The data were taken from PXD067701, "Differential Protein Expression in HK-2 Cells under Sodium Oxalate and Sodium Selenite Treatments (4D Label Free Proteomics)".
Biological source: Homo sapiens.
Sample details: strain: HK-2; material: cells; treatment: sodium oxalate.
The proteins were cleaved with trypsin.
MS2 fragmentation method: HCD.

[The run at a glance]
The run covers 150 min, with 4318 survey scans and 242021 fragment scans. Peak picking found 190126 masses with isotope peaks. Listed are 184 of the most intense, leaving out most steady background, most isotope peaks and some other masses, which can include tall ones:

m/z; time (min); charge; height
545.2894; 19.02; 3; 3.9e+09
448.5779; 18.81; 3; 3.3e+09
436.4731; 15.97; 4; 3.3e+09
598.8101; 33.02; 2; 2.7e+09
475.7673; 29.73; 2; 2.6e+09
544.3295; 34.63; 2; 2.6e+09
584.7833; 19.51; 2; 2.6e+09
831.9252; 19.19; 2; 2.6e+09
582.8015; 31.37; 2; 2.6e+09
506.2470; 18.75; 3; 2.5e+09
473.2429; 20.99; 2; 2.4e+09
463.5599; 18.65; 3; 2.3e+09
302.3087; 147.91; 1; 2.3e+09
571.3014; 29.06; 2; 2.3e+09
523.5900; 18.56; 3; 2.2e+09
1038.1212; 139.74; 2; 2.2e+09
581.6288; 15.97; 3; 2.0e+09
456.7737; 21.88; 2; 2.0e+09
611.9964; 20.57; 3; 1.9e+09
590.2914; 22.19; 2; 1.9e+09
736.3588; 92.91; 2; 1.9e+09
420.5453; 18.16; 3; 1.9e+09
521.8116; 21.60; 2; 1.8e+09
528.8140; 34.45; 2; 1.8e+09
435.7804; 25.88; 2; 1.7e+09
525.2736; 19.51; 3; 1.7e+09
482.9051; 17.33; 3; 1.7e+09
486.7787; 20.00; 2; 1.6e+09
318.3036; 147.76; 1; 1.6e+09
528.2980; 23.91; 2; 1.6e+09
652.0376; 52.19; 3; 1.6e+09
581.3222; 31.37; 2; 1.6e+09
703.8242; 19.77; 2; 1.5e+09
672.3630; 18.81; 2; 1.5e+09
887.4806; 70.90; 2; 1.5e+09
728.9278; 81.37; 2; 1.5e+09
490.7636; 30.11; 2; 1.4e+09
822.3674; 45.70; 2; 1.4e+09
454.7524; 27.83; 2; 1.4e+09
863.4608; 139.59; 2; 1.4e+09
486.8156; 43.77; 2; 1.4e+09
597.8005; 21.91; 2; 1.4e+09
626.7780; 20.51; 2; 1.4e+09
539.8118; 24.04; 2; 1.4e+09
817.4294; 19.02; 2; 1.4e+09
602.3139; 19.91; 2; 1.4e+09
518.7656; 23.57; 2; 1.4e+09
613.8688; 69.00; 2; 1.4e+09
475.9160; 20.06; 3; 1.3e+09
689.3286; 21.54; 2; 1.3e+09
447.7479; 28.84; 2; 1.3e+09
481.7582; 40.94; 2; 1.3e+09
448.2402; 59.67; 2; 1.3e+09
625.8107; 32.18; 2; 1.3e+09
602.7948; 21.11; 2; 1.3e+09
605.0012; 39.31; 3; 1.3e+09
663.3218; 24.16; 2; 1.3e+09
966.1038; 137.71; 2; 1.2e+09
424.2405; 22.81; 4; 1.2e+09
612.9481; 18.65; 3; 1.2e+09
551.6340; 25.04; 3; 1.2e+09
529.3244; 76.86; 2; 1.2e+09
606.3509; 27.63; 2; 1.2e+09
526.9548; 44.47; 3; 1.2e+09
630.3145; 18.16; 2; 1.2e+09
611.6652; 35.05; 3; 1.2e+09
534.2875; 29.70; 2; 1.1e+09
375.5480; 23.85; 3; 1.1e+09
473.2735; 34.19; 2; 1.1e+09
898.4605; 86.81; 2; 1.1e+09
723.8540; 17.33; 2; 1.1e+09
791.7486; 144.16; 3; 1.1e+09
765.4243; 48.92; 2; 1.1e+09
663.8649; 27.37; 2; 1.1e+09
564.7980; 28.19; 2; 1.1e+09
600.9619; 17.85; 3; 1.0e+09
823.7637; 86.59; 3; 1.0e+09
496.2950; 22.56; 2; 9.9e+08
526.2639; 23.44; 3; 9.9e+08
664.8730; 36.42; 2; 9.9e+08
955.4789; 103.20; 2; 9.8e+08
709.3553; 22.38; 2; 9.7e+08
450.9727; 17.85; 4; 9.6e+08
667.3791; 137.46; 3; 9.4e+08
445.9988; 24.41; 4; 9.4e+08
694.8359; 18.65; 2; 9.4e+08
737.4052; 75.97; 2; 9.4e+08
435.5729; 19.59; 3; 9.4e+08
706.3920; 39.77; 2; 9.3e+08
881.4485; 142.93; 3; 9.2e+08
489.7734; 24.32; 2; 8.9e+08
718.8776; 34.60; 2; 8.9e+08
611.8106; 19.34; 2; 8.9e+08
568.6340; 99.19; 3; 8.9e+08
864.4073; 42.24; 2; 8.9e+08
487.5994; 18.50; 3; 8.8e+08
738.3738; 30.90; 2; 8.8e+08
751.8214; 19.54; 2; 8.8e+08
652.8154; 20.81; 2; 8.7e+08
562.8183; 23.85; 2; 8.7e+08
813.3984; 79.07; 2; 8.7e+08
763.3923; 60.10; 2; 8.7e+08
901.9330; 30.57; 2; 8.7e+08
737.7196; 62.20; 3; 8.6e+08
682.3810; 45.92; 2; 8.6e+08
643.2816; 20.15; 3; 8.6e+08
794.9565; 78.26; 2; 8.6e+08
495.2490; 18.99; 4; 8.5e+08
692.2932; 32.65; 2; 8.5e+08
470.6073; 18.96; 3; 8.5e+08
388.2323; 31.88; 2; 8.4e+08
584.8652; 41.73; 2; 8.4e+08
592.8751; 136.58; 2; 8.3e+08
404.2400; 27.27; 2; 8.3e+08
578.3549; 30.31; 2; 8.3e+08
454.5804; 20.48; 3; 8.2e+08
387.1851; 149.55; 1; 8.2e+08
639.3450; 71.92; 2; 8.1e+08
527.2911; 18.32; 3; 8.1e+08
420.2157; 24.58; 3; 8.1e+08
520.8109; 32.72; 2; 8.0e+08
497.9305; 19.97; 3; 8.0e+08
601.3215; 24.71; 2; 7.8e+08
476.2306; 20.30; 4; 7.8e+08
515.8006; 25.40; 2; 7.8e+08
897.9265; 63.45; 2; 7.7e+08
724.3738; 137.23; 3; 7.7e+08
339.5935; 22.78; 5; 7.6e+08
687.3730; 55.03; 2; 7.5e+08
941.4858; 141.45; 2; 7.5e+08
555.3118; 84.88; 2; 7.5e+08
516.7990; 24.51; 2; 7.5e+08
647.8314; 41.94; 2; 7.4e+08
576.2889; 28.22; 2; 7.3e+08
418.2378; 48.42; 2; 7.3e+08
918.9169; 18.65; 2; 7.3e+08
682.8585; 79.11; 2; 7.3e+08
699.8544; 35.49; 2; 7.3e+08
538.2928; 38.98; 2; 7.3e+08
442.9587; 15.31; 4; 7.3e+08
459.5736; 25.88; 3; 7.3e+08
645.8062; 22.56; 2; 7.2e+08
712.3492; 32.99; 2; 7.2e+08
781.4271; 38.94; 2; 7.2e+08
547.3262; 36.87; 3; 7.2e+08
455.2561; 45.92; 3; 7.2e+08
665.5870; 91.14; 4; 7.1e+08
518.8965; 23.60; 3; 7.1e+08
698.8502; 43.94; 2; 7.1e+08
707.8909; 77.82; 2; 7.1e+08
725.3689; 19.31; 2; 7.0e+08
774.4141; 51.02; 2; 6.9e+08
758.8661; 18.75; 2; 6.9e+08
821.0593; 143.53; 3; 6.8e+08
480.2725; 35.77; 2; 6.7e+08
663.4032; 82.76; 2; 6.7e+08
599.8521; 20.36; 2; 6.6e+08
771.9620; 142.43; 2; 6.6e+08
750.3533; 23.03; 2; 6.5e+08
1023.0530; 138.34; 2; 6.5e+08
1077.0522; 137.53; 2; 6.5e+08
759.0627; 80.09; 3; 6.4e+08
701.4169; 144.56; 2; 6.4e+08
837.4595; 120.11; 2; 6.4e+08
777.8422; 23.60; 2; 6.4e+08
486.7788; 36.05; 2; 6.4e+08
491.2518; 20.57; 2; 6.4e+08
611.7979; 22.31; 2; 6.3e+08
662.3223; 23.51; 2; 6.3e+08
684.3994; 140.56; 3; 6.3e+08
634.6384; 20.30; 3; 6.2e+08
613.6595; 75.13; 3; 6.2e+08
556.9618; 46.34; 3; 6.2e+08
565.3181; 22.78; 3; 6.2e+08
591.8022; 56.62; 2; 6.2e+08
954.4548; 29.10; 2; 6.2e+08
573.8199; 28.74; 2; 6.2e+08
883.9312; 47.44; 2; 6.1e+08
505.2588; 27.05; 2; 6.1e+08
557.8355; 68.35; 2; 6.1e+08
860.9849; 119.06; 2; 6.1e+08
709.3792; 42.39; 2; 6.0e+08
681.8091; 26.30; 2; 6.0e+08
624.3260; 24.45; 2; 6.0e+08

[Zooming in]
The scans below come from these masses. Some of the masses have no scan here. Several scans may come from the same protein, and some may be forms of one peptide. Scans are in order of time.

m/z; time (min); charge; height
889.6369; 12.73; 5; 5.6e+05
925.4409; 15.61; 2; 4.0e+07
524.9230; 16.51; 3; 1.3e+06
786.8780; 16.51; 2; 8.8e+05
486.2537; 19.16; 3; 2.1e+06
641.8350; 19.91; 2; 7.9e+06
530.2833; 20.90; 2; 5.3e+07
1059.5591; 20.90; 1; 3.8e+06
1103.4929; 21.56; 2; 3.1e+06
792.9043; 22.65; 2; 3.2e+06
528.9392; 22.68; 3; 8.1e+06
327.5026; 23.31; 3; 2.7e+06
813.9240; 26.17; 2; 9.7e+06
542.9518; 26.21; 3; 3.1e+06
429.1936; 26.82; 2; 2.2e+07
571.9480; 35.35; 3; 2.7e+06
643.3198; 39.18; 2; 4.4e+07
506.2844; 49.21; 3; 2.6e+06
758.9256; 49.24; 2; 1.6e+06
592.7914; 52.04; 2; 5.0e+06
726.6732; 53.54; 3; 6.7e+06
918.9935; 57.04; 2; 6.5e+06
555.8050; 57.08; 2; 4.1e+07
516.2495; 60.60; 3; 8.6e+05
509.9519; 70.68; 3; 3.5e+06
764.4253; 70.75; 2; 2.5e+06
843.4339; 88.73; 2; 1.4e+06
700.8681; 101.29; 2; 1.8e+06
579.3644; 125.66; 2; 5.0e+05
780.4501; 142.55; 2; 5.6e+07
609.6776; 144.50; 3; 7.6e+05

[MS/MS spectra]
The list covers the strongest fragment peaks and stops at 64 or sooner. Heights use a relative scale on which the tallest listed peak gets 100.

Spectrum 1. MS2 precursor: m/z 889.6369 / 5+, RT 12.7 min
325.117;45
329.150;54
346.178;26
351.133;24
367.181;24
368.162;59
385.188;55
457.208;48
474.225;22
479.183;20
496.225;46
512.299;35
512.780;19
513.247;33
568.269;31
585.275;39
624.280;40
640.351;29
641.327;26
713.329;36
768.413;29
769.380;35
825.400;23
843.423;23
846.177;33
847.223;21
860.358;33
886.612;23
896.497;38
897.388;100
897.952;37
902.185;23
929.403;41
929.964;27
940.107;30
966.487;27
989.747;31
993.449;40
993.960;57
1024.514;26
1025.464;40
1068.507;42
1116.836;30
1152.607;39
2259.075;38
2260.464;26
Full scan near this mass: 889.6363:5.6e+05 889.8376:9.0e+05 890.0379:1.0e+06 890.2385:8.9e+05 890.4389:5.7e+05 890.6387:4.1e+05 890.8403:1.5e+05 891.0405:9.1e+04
Ion assignments:
329.150  b3
385.188  internal-QQQ
457.208  b4
512.299  y4
512.780  y8(2+)
513.247  internal-QQQQ
585.275  b5
640.351  y5
713.329  b6
768.413  y6
929.403  b15-NH3(2+)
993.449  b16-NH3(2+)
1024.514  y8
1152.607  y9
Best hit: AEQQQQQQQQQQQQHQHQQQQQQQQQQQQQQHLSR
Match probability: 60%
Close rivals: something unlisted - 40%
Source protein: Ataxin-1 (ATXN1, P54253), if the peptide is right

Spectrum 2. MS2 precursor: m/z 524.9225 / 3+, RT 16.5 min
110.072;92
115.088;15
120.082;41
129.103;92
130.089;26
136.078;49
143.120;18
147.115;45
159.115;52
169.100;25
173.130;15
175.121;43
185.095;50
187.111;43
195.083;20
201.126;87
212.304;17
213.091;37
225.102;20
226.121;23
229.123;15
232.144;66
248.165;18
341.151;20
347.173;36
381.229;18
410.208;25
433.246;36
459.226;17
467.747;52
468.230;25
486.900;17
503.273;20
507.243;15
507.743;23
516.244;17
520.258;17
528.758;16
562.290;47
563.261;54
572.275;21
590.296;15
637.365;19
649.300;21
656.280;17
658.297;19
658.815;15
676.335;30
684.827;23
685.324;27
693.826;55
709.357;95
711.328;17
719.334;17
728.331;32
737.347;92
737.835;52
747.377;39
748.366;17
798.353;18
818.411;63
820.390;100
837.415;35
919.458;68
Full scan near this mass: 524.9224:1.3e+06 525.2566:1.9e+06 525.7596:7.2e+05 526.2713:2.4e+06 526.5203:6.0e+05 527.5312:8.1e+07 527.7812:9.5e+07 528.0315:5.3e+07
Ion assignments:
110.072  immonium H
159.115  a2
169.100  b2-H2O
175.121  y1
187.111  b2
232.144  y2
347.173  y3
520.258  y10-NH3(2+)
528.758  y10(2+)
572.275  y11(2+)
649.300  y13-H2O(2+)
658.297  y13(2+)
676.335  y6
684.827  y14-H2O(2+)
685.324  y14-NH3(2+)
693.826  y14(2+)
728.331  y15-H2O(2+)
737.347  y15(2+)
747.377  y7
818.411  y8
919.458  y9
Best hit: VSAGDSHTAALTDDGR
Match probability: 99%
Source protein: Regulator of chromosome condensation (RCC1, P18754)

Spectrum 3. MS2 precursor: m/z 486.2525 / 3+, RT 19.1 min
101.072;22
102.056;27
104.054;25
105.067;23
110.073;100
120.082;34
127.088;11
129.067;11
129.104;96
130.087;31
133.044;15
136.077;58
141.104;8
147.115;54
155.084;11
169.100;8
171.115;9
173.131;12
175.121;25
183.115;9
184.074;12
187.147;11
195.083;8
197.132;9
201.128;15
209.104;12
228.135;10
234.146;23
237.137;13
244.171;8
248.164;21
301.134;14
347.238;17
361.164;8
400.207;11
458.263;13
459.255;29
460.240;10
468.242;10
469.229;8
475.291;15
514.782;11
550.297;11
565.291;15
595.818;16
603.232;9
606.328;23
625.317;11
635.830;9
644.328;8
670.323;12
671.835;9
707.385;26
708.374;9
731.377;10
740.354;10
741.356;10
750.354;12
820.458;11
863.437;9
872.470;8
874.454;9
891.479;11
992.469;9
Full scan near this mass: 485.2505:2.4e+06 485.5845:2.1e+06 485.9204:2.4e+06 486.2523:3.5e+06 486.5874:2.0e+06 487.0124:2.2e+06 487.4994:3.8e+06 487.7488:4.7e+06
Ion assignments:
101.072  immonium Q
102.056  immonium E
104.054  immonium M
110.073  immonium H
129.104  y1-H2O
130.087  y1-NH3
147.115  y1
248.164  y2
458.263  y4-NH3
475.291  y4
514.782  y9(2+)
550.297  y10(2+)
606.328  y5
671.835  y12(2+)
707.385  y6
750.354  b7
820.458  y7
874.454  y8-NH3
891.479  y8
Best hit: NNEAHAITMQVTK
Match probability: 99%
Source protein: ATP-dependent DNA helicase Q1 (RECQL, P46063)

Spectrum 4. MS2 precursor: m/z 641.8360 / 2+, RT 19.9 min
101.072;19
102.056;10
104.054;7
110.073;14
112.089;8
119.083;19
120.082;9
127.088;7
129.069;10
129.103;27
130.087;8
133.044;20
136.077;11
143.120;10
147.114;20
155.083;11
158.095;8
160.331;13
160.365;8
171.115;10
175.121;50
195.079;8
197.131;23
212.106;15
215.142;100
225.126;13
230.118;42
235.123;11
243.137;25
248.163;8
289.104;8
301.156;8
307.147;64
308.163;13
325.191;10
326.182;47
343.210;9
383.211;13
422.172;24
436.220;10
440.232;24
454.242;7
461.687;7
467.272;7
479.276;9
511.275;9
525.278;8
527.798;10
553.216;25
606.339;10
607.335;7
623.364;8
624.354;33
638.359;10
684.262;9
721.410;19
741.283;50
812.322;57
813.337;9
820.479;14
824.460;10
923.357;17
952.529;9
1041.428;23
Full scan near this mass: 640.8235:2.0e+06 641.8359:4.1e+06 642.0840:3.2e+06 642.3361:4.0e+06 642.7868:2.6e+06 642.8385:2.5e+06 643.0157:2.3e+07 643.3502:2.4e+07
Ion assignments:
129.103  y1-H2O
130.087  y1-NH3
133.044  immonium C(cam)
136.077  immonium Y
143.120  a2
147.114  y1
171.115  b2
248.163  y2
638.359  y6
824.460  y8
952.529  y10
Best hit: VAC(cam)GASVGYAVTK
Match probability: 80%
Close rivals: something unlisted - 20%
Source protein: Regulator of chromosome condensation (RCC1, P18754), if the peptide is right

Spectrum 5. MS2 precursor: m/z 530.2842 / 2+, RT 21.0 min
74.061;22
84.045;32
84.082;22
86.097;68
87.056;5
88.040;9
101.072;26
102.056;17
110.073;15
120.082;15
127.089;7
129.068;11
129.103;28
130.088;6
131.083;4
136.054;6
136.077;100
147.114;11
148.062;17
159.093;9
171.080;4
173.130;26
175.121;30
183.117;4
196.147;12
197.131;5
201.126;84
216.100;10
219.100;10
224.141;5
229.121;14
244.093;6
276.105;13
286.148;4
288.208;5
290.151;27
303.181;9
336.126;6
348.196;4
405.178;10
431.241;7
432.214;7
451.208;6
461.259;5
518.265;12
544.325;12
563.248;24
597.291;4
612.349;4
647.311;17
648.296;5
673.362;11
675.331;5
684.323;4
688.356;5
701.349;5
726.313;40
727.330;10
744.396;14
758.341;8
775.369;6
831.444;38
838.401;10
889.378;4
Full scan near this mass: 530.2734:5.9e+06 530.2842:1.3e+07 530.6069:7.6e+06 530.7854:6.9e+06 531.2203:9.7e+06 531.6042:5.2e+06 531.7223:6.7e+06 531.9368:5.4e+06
Ion assignments:
84.045  immonium E-H2O
86.097  immonium L/I
88.040  a1
101.072  immonium Q
102.056  immonium E
175.121  y1
201.126  a2
229.121  b2
303.181  y2
431.241  y3
544.325  y4
673.362  y5
744.396  y6
831.444  y7
Best hit: DISAEIQQR
Match probability: 99%
Source protein: Protein PML (PML, P29590)

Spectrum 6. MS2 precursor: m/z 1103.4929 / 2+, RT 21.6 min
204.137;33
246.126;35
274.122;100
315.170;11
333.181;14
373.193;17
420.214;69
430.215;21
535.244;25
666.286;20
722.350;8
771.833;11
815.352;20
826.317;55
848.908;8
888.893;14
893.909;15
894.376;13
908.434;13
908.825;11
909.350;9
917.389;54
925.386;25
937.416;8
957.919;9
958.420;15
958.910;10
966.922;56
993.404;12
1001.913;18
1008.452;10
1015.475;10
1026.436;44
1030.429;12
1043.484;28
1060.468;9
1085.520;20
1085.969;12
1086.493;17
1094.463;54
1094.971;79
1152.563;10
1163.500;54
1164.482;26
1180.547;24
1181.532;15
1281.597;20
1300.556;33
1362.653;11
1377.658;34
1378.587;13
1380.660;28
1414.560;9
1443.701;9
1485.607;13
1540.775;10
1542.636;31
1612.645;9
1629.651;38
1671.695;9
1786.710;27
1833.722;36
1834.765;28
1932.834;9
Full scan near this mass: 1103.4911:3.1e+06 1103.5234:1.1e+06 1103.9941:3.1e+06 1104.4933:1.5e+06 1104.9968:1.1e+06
Ion assignments:
204.137  y2
246.126  a2
274.122  b2
315.170  y3-H2O
333.181  y3
373.193  b3
420.214  y4
430.215  b4
535.244  y5
666.286  y6
771.833  y14(2+)
815.352  y15(2+)
826.317  y7
888.893  y16(2+)
917.389  y17(2+)
925.386  y8
937.416  b17(2+)
957.919  y18-H2O(2+)
958.420  y18-NH3(2+)
966.922  y18(2+)
993.404  b18-NH3(2+)
1001.913  b18(2+)
1026.436  y9
1030.429  b19(2+)
1043.484  b10
1094.463  precursor-H2O(2+)
1094.971  precursor-NH3(2+)
1163.500  y10
1180.547  b11
1281.597  b12
1300.556  y11
1362.653  b13-H2O
1380.660  b13
1542.636  y14
1612.645  y15-NH3
1932.834  y18
Best hit: SWVGFSGGQHHTVC(cam)MDSEGK
Match probability: 99%
Source protein: Regulator of chromosome condensation (RCC1, P18754)

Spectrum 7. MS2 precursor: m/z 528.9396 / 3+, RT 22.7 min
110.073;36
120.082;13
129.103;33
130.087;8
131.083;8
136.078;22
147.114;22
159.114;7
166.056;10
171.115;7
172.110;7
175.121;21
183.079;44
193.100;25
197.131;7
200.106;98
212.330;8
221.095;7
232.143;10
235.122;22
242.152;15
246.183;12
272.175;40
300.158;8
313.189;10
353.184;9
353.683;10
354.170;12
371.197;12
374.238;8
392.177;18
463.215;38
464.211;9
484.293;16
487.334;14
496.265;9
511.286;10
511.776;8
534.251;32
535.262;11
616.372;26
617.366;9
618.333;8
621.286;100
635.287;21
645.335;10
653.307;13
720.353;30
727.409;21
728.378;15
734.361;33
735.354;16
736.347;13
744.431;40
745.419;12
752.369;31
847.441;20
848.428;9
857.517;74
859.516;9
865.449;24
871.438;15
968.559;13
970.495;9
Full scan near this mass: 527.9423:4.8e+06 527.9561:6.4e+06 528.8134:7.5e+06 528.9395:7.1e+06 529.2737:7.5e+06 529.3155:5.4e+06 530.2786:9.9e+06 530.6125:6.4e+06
Ion assignments:
110.073  immonium H
175.121  y1
232.143  y2
300.158  b3
392.177  y3
463.215  y4
534.251  y5
621.286  y6
635.287  b6-H2O
653.307  b6
720.353  y7
728.378  y14(2+)
734.361  b7-H2O
752.369  b7
847.441  b8-H2O
865.449  b8
Best hit: EGLSHEVIVSAAC(cam)GR
Match probability: 99%
Source protein: Protein RCC2 (RCC2, Q9P258)

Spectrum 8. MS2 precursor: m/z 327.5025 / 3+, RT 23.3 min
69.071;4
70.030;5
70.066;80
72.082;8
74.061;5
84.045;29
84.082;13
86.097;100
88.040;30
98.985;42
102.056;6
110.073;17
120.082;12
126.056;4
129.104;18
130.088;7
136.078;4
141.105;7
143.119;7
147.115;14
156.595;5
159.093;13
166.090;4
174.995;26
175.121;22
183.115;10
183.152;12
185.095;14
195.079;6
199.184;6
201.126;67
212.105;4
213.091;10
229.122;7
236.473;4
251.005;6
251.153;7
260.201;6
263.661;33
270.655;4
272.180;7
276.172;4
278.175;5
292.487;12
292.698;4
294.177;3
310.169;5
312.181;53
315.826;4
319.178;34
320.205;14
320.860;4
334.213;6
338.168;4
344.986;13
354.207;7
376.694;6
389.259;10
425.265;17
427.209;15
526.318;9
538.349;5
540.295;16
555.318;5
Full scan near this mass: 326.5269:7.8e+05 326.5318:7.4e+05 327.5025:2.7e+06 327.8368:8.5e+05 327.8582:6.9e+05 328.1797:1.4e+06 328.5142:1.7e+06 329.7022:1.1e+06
Ion assignments:
70.066  immonium P
86.097  immonium L/I
88.040  a1
110.073  immonium H
156.595  y2(2+)
175.121  y1
185.095  internal-DP-CO
201.126  a2
213.091  internal-DP
229.122  b2
270.655  y4(2+)
310.169  y5-H2O(2+)
312.181  y2
319.178  y5(2+)
376.694  y6(2+)
427.209  y3
540.295  y4
Best hit: DLDPLDHR
Match probability: 99%
Source protein: [F-actin]-monooxygenase MICAL2 (MICAL2, O94851)

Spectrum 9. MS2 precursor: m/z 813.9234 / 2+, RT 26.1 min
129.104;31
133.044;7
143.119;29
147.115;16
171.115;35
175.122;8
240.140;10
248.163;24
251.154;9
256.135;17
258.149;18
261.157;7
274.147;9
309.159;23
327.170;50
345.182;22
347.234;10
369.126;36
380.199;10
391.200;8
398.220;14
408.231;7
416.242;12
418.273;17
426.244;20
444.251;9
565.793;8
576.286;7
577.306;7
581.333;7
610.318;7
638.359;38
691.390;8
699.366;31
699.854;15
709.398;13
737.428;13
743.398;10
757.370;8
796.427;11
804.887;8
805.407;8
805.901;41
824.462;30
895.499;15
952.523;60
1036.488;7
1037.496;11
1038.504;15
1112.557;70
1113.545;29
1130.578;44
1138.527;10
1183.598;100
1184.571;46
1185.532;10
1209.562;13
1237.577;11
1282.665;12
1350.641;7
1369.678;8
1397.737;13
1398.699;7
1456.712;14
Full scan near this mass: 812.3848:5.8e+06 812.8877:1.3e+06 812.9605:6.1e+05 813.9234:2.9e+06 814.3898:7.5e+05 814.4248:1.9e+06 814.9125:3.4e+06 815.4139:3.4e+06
Ion assignments:
129.104  y1-H2O
133.044  immonium C(cam)
143.119  a2
147.115  y1
171.115  b2
240.140  b3-H2O
248.163  y2
258.149  b3
327.170  b4-H2O
345.182  b4
347.234  y3
391.200  internal-VGYA
418.273  y4
426.244  b5-H2O
444.251  b5
581.333  y5
638.359  y6
737.428  y7
805.407  precursor-NH3(2+)
824.462  y8
895.499  y9
952.523  y10
1112.557  y11
1183.598  y12
1209.562  b13
1282.665  y13
1369.678  y14
1456.712  y15
Best hit: AVSSVAC(cam)GASVGYAVTK
Match probability: 99%
Source protein: Regulator of chromosome condensation (RCC1, P18754)

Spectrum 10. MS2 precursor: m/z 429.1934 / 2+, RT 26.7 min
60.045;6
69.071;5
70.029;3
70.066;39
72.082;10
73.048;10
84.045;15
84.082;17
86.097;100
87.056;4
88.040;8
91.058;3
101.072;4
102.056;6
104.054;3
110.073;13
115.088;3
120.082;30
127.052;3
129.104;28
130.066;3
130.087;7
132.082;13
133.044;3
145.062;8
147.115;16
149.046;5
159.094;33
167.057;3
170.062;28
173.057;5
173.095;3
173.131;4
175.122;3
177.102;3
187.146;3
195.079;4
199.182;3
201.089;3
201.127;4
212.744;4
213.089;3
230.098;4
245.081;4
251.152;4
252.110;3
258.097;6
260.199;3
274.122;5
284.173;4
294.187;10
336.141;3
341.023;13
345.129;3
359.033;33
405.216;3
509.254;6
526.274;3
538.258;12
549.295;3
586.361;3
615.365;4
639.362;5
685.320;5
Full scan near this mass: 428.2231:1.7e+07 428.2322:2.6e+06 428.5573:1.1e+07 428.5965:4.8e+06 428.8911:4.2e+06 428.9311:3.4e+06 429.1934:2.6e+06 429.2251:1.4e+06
Ion assignments:
84.045  immonium E-H2O
84.082  immonium K-NH3
88.040  a1
102.056  immonium E
120.082  immonium F
129.104  y1-H2O
130.087  y1-NH3
145.062  a2
147.115  y1
173.057  b2
294.187  y2
405.216  y3-H2O
538.258  y4
685.320  y5
Best hit: DGFDEFK
Match probability: 55%
Close rivals: something unlisted - 45%
Source protein: Protein PML (PML, P29590) (or a close relative), if the peptide is right

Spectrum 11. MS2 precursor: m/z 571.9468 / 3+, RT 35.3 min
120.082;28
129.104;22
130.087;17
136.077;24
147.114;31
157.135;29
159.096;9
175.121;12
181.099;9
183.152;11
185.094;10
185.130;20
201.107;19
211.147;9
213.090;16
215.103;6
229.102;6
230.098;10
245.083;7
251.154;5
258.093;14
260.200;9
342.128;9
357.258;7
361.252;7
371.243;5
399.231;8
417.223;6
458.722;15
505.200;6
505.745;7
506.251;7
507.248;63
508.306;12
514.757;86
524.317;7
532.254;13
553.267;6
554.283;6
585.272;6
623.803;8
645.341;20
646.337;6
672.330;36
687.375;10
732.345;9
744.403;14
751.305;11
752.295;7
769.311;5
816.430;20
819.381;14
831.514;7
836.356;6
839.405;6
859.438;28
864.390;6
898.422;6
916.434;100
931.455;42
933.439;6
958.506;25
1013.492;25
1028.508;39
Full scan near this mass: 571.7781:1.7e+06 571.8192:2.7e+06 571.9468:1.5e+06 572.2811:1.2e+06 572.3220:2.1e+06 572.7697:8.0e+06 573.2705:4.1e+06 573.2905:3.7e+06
Ion assignments:
120.082  immonium F
136.077  immonium Y
175.121  y1
183.152  a2
211.147  b2
371.243  y3
508.306  y4
623.803  y10(2+)
672.330  y11(2+)
839.405  y7
Best hit: IPC(cam)PPFYESDHPVR
Match probability: 85%
Close rivals: something unlisted - 15%
Source protein: Nuclear pore complex protein Nup214 (NUP214, P35658)

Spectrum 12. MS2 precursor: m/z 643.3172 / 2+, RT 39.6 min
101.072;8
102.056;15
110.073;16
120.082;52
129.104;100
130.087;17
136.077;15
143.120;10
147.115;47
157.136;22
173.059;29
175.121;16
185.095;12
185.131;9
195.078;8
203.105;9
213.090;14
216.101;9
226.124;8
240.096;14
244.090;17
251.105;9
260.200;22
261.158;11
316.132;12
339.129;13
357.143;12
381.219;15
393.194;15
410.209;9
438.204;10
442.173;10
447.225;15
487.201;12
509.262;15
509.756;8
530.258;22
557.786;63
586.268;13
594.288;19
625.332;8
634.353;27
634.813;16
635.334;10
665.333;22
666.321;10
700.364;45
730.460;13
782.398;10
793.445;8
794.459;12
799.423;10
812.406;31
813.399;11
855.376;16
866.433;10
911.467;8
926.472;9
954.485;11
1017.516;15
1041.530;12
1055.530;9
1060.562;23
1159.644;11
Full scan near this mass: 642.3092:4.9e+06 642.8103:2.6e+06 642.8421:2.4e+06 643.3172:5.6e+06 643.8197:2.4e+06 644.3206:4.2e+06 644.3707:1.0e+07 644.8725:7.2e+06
Ion assignments:
102.056  a1
120.082  immonium F
129.104  y1-H2O
130.087  y1-NH3
147.115  y1
203.105  a2
213.090  b2-H2O
261.158  y2
357.143  b4-H2O
447.225  y4
594.288  y5
665.333  y6
812.406  y7
911.467  y8
1055.530  y10
Best hit: ETGSVFAFGENK
Match probability: 99%
Source protein: Protein RCC2 (RCC2, Q9P258)

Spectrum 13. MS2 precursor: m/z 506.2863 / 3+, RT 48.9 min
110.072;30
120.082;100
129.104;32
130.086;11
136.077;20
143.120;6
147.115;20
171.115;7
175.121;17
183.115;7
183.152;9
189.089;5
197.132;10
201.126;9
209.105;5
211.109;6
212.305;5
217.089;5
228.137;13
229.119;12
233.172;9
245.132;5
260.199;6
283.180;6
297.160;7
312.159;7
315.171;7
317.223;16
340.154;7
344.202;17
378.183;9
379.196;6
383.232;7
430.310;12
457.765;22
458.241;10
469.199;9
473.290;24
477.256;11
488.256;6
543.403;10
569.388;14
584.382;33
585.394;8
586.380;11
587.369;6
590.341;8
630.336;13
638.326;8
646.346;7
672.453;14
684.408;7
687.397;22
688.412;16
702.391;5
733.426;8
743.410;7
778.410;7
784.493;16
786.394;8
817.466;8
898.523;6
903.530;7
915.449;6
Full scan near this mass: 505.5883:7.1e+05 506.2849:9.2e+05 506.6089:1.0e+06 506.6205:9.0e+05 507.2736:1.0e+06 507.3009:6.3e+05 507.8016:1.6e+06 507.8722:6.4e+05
Ion assignments:
120.082  immonium F
129.104  y1-H2O
130.086  y1-NH3
147.115  y1
201.126  y2-NH3
283.180  internal-GKP
344.202  y6(2+)
378.183  y3
477.256  y4
590.341  y5
630.336  b6
687.397  y6
743.410  b7
Best hit: AGKPFELSPLVC(cam)AK
Match probability: 99%
Source protein: Zinc finger C3HC-type protein 1 (ZC3HC1, Q86WB0)

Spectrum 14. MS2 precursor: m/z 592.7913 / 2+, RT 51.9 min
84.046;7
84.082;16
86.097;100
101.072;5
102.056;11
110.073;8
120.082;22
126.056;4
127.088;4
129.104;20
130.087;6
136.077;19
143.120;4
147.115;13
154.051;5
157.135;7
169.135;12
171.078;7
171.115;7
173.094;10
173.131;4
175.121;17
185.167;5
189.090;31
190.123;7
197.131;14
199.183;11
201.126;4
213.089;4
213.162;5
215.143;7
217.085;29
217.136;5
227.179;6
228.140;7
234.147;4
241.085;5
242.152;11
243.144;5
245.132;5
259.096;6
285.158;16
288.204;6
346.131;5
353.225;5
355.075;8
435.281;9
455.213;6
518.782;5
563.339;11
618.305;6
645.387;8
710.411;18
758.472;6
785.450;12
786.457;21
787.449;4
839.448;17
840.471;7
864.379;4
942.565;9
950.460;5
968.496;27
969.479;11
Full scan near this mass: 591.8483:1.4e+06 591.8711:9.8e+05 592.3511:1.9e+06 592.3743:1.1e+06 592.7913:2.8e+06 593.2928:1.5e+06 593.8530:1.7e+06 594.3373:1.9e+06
Ion assignments:
84.046  immonium E-H2O
86.097  immonium L/I
101.072  immonium Q
102.056  immonium E
120.082  immonium F
175.121  y1
189.090  a2
217.085  b2
241.085  internal-EE-H2O
259.096  internal-EE
288.204  y2
346.131  b3
435.281  y3
563.339  y4
710.411  y5
839.448  y6
968.496  y7
Best hit: SEEEFQFLR
Match probability: 99%
Source protein: Protein PML (PML, P29590)

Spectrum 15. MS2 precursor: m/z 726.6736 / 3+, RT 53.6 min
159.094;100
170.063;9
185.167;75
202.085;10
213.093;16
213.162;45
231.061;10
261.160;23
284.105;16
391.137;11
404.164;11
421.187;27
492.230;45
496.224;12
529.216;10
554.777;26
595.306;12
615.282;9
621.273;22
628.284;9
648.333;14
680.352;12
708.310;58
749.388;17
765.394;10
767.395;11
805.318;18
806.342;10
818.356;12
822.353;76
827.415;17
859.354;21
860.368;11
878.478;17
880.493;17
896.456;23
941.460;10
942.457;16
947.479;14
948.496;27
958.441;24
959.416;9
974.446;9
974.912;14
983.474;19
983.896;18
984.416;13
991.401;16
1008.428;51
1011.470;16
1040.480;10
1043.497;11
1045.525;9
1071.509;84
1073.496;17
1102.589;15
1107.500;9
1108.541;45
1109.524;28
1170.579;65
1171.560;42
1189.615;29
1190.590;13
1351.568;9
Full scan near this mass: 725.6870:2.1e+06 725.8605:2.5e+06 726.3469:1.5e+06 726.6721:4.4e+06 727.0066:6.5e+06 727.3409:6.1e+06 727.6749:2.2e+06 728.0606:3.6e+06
Ion assignments:
159.094  immonium W
185.167  a2
202.085  internal-NS
213.162  b2
261.160  y2
404.164  y3-NH3
421.187  y3
492.230  y4
621.273  y5
680.352  b6
708.310  y6
805.318  y7-NH3
818.356  y13(2+)
822.353  y7
827.415  b7
942.457  b8
959.416  b16(2+)
974.912  y16-NH3(2+)
991.401  y8-NH3
1008.428  y8
1071.509  b9
1107.500  y9
1170.579  b10
1351.568  y11
Best hit: VLMAQHFDEVWNSEAC(cam)NK
Match probability: 99%
Source protein: ATP-dependent DNA helicase Q1 (RECQL, P46063)

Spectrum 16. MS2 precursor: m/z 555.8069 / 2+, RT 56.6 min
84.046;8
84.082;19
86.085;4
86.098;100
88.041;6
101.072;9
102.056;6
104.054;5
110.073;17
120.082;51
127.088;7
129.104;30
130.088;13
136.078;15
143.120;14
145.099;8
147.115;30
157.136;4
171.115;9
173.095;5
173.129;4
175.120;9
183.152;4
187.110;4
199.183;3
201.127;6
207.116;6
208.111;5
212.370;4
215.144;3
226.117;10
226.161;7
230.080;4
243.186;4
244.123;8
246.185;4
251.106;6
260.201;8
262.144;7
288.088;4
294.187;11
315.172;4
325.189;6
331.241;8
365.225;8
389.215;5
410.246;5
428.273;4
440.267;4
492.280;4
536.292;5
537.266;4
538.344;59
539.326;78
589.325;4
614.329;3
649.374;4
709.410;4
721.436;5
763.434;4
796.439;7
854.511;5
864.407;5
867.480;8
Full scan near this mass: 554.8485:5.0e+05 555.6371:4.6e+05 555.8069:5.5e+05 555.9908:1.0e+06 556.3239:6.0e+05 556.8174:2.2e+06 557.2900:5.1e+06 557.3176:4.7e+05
Ion assignments:
84.046  immonium Q-NH3
84.082  immonium K-NH3
86.098  immonium L/I
101.072  immonium Q
120.082  immonium F
129.104  y1-H2O
130.088  y1-NH3
147.115  y1
226.117  b3-H2O
315.172  b4
325.189  y5(2+)
389.215  y3
536.292  y4
649.374  y5
796.439  y6
867.480  y7
Best hit: SGVAFIFNQK
Match probability: 99%
Source protein: [F-actin]-monooxygenase MICAL2 (MICAL2, O94851) (or a close relative)

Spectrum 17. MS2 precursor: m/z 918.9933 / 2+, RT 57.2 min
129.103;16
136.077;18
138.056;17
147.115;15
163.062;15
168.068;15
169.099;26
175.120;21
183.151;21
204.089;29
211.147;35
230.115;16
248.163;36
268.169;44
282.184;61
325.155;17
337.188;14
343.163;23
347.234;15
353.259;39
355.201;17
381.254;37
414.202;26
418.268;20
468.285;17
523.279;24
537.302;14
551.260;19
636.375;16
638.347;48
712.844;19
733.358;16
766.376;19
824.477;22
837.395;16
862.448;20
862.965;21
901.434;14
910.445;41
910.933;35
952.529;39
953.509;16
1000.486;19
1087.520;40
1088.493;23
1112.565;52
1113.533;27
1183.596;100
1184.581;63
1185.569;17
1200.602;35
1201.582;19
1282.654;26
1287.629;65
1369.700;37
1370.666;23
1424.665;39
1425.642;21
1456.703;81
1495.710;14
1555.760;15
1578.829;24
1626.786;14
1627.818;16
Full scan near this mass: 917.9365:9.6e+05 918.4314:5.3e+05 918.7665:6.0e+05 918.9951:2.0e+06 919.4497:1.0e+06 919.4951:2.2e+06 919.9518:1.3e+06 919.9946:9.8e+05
Relative to scan 9, this peptide measures about 210.14 Da heavier. Recurring here: scan 9's y6, y8, y10, y11, y12, y13, y14 and y15. Shifted by that mass: scan 9's b2 to 381.254 (b4 here), b3 to 468.285 (b5 here).
Ion assignments:
129.103  y1-H2O
136.077  immonium Y
147.115  y1
183.151  a2
211.147  b2
248.163  y2
268.169  internal-PAV
282.184  b3
347.234  y3
353.259  a4
355.201  internal-PAVS
381.254  b4
418.268  y4
468.285  b5
537.302  b6-H2O
636.375  b7-H2O
638.347  y6
824.477  y8
862.448  y18(2+)
952.529  y10
1112.565  y11
1183.596  y12
1282.654  y13
1369.700  y14
1456.703  y15
1555.760  y16
Best hit: LPAVSSVAC(cam)GASVGYAVTK
Match probability: 99%
Source protein: Regulator of chromosome condensation (RCC1, P18754)

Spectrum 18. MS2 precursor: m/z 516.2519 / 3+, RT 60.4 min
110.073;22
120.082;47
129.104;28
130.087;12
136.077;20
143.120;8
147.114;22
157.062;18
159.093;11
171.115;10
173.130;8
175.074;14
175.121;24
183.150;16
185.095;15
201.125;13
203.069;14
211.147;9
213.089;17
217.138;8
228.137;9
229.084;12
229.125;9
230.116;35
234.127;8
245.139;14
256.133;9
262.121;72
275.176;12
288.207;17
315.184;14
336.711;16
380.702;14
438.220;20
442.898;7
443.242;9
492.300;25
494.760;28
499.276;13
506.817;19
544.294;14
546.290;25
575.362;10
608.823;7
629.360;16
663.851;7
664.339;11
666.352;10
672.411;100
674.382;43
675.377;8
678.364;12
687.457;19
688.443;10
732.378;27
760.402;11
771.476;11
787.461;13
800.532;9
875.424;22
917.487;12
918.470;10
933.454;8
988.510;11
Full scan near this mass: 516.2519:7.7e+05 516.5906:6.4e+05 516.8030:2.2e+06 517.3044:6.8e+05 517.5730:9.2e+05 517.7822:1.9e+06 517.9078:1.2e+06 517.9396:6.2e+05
Ion assignments:
110.073  immonium H
120.082  immonium F
175.074  a2
175.121  y1
203.069  b2
288.207  y2
315.184  y5(2+)
380.702  y6(2+)
438.220  y7(2+)
492.300  y4
494.760  y8(2+)
544.294  y9(2+)
608.823  y10(2+)
629.360  y5
663.851  y11-H2O(2+)
664.339  y11-NH3(2+)
760.402  y6
875.424  y7
988.510  y8
Best hit: SDQEVLDMHGFLR
Match probability: 90%
Source protein: Protein PML (PML, P29590)

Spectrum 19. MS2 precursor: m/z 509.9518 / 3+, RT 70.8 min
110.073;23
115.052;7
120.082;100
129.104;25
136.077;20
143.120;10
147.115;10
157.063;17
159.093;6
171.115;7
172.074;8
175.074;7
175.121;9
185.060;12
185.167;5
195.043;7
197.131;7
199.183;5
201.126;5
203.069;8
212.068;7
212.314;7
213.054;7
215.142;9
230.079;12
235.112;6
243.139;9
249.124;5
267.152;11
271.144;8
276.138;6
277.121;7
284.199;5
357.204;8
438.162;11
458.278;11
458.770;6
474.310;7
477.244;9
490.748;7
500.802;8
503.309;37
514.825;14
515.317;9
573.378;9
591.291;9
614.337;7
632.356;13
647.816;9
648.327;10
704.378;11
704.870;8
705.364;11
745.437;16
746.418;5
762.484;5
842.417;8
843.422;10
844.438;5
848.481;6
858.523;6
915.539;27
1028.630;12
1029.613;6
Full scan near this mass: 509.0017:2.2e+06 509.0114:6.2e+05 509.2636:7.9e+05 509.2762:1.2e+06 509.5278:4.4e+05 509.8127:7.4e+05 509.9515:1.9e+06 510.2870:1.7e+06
Ion assignments:
129.104  y1-H2O
147.115  y1
212.068  b2-H2O
213.054  b2-NH3
230.079  b2
271.144  internal-NGV
284.199  internal-IGL
458.278  y8(2+)
503.309  y4
514.825  y9(2+)
614.337  y5-H2O
632.356  y5
745.437  y6
858.523  y7
915.539  y8
1028.630  y9
Best hit: DNNGVIGLLEPMKK
Match probability: 99%
Source protein: Regulator of chromosome condensation (RCC1, P18754)

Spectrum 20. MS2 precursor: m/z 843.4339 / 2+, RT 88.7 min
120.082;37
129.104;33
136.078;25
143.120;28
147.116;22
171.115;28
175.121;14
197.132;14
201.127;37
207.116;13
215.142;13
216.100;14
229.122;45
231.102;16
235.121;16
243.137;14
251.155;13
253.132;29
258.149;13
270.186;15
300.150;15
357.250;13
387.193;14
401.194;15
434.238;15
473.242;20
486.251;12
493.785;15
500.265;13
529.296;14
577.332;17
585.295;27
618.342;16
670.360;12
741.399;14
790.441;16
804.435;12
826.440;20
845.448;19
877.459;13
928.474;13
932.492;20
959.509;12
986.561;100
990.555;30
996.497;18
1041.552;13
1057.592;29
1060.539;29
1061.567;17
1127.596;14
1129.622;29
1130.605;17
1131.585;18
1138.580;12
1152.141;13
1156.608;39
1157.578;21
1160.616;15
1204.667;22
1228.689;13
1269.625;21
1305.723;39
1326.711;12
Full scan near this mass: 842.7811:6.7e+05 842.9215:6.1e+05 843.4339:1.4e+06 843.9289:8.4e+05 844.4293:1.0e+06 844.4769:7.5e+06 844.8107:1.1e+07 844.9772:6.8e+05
Ion assignments:
129.104  y1-H2O
136.078  immonium Y
473.242  y3
928.474  y7
1041.552  y8
1138.580  y9-H2O
1156.608  y9
1326.711  y11
Best hit: EETGIDLENIVYYK
Match probability: 90%
Source protein: [F-actin]-monooxygenase MICAL2 (MICAL2, O94851)
Probable co-eluting peptide: QLPTSEAVVSAVSEAGASGITEAQAR/3 at m/z 843.78, with y1 175.121, b8 826.440, y8 845.448, y11 1060.539, y12 1131.585

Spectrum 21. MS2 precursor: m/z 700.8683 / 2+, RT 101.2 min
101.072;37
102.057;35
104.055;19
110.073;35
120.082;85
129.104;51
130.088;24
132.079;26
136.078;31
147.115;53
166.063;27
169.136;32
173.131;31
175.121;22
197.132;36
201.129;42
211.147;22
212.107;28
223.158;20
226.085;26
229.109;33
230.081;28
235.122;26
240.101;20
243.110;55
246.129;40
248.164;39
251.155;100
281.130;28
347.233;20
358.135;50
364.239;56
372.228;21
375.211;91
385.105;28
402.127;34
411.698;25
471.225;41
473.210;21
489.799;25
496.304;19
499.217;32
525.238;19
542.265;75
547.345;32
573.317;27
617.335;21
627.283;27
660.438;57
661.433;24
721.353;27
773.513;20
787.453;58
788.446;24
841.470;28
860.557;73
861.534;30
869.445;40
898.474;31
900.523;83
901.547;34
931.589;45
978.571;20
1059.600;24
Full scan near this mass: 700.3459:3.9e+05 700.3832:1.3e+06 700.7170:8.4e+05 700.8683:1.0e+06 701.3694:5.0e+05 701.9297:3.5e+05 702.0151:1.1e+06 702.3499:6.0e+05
Ion assignments:
102.057  immonium E
104.055  immonium M
129.104  y1-H2O
130.088  y1-NH3
147.115  y1
230.081  b2
375.211  y3
385.105  b4-NH3
402.127  b4
617.335  y5
787.453  y7
900.523  y8
Best hit: DNN(deam)GVIGLLEPMK
Match probability: 80%
Close rivals: DN(deam)NGVIGLLEPMK - 10%
Source protein: Regulator of chromosome condensation (RCC1, P18754)

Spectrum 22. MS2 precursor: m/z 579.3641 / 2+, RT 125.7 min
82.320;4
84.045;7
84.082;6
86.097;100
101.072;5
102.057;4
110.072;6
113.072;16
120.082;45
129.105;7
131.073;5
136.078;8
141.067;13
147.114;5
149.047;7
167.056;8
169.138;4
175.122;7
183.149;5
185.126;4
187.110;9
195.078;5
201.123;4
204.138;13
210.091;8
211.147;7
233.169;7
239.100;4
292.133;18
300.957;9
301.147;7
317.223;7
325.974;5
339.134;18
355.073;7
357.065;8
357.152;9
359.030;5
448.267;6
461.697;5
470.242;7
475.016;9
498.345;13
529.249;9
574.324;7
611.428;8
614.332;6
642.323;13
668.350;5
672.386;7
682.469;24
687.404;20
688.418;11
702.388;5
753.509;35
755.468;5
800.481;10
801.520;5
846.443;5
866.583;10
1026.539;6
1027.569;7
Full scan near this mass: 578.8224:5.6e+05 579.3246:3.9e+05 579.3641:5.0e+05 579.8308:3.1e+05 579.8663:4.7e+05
Ion assignments:
86.097  immonium L/I
120.082  immonium F
175.122  y1
292.133  b3
498.345  y4
611.428  y5
682.469  y6
753.509  y7
866.583  y8
Best hit: SGFLAALPLIR
Match probability: 99%
Source protein: Protein PML (PML, P29590)

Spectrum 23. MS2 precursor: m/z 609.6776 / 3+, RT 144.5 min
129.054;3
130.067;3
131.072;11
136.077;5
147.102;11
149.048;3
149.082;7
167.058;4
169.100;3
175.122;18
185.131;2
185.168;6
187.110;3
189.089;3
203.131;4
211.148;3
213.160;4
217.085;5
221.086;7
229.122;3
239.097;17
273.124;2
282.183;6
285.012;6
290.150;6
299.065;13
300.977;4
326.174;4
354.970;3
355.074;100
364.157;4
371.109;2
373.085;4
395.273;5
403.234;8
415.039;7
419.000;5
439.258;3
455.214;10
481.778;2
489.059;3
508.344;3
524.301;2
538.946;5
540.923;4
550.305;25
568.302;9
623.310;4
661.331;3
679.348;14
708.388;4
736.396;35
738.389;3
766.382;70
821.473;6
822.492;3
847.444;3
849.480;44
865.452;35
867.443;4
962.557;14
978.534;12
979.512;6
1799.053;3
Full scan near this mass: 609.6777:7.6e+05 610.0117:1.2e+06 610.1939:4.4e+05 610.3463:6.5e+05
Ion assignments:
169.100  internal-PA
175.122  y1
185.131  internal-AI
185.168  internal-LV-CO
187.110  internal-VS
189.089  internal-SE-CO
211.148  b2
213.160  internal-LV
217.085  internal-SE
229.122  internal-LD
273.124  y2-NH3
282.183  internal-PAI
290.150  y2
326.174  internal-PLD
364.157  internal-SEF
395.273  internal-PAIL
403.234  y3
439.258  b4
550.305  y4
568.302  b5
623.310  internal-PLDEPA
661.331  y5-H2O
679.348  y5
736.396  b7
766.382  y6
847.444  y7-H2O
849.480  b8
865.452  y7
962.557  b9
978.534  y8
Best hit: LPLDEPAILVSEFLDR
Match probability: 99%
Source protein: Zinc finger C3HC-type protein 1 (ZC3HC1, Q86WB0)

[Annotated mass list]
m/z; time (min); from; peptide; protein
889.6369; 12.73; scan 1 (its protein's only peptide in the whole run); AEQQQQQQQQQQQQHQHQQQQQQQQQQQQQQHLSR (uncertain); ATXN1, if the peptide is right (rests on one peptide)
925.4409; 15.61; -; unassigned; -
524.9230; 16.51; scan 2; VSAGDSHTAALTDDGR; RCC1
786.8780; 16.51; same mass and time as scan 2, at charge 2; VSAGDSHTAALTDDGR; RCC1
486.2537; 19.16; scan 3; NNEAHAITMQVTK; RECQL
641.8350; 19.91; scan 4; VAC(cam)GASVGYAVTK (uncertain); RCC1, if the peptide is right
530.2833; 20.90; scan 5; DISAEIQQR; PML
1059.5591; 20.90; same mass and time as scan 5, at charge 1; DISAEIQQR; PML
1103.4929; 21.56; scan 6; SWVGFSGGQHHTVC(cam)MDSEGK; RCC1
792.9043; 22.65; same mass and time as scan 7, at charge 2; EGLSHEVIVSAAC(cam)GR; RCC2
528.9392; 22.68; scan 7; EGLSHEVIVSAAC(cam)GR; RCC2
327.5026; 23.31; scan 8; DLDPLDHR; MICAL2
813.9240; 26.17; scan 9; AVSSVAC(cam)GASVGYAVTK; RCC1
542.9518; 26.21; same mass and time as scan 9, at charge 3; AVSSVAC(cam)GASVGYAVTK; RCC1
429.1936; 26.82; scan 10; DGFDEFK (uncertain); PML (or a close relative), if the peptide is right
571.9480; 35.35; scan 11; IPC(cam)PPFYESDHPVR; NUP214
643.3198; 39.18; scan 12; ETGSVFAFGENK; RCC2
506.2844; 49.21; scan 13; AGKPFELSPLVC(cam)AK; ZC3HC1
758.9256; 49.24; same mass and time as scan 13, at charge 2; AGKPFELSPLVC(cam)AK; ZC3HC1
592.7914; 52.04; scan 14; SEEEFQFLR; PML
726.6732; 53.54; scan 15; VLMAQHFDEVWNSEAC(cam)NK; RECQL
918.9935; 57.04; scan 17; LPAVSSVAC(cam)GASVGYAVTK; RCC1
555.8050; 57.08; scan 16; SGVAFIFNQK; MICAL2 (or a close relative)
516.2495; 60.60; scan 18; SDQEVLDMHGFLR; PML
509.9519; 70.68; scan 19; DNNGVIGLLEPMKK; RCC1
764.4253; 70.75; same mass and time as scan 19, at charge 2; DNNGVIGLLEPMKK; RCC1
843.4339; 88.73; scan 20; EETGIDLENIVYYK; MICAL2
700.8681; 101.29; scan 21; DNN(deam)GVIGLLEPMK (site uncertain); RCC1
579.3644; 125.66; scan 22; SGFLAALPLIR; PML
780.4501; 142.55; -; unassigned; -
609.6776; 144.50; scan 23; LPLDEPAILVSEFLDR; ZC3HC1

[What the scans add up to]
- Scans 2, 6, 9, 17, 19 and 21: 6 peptides of Regulator of chromosome condensation (RCC1, P18754). These scans cover residues 124-139, 148-161, 295-314 and 344-362 of its 421 residues. Scan 4 may belong here too.
- Scans 3 and 15: 2 peptides of ATP-dependent DNA helicase Q1 (RECQL, P46063). These scans cover residues 456-473 and 580-592 of its 649 residues.
- Scans 5, 14, 18 and 22: 4 peptides of Protein PML (PML, P29590). These scans cover residues 48-56, 228-236, 341-353 and 705-715 of its 882 residues. Scan 10 may belong here too.
- Scans 7 and 12: 2 peptides of Protein RCC2 (RCC2, Q9P258). These scans cover residues 197-211 and 219-230 of its 522 residues.
- Scans 8, 16 and 20: 3 peptides of [F-actin]-monooxygenase MICAL2 (MICAL2, O94851). These scans cover residues 40-47, 264-273 and 280-293 of its 1957 residues. 1 of the peptides could also come from a close relative.
- Scans 13 and 23: 2 peptides of Zinc finger C3HC-type protein 1 (ZC3HC1, Q86WB0). These scans cover residues 91-104 and 170-185 of its 502 residues.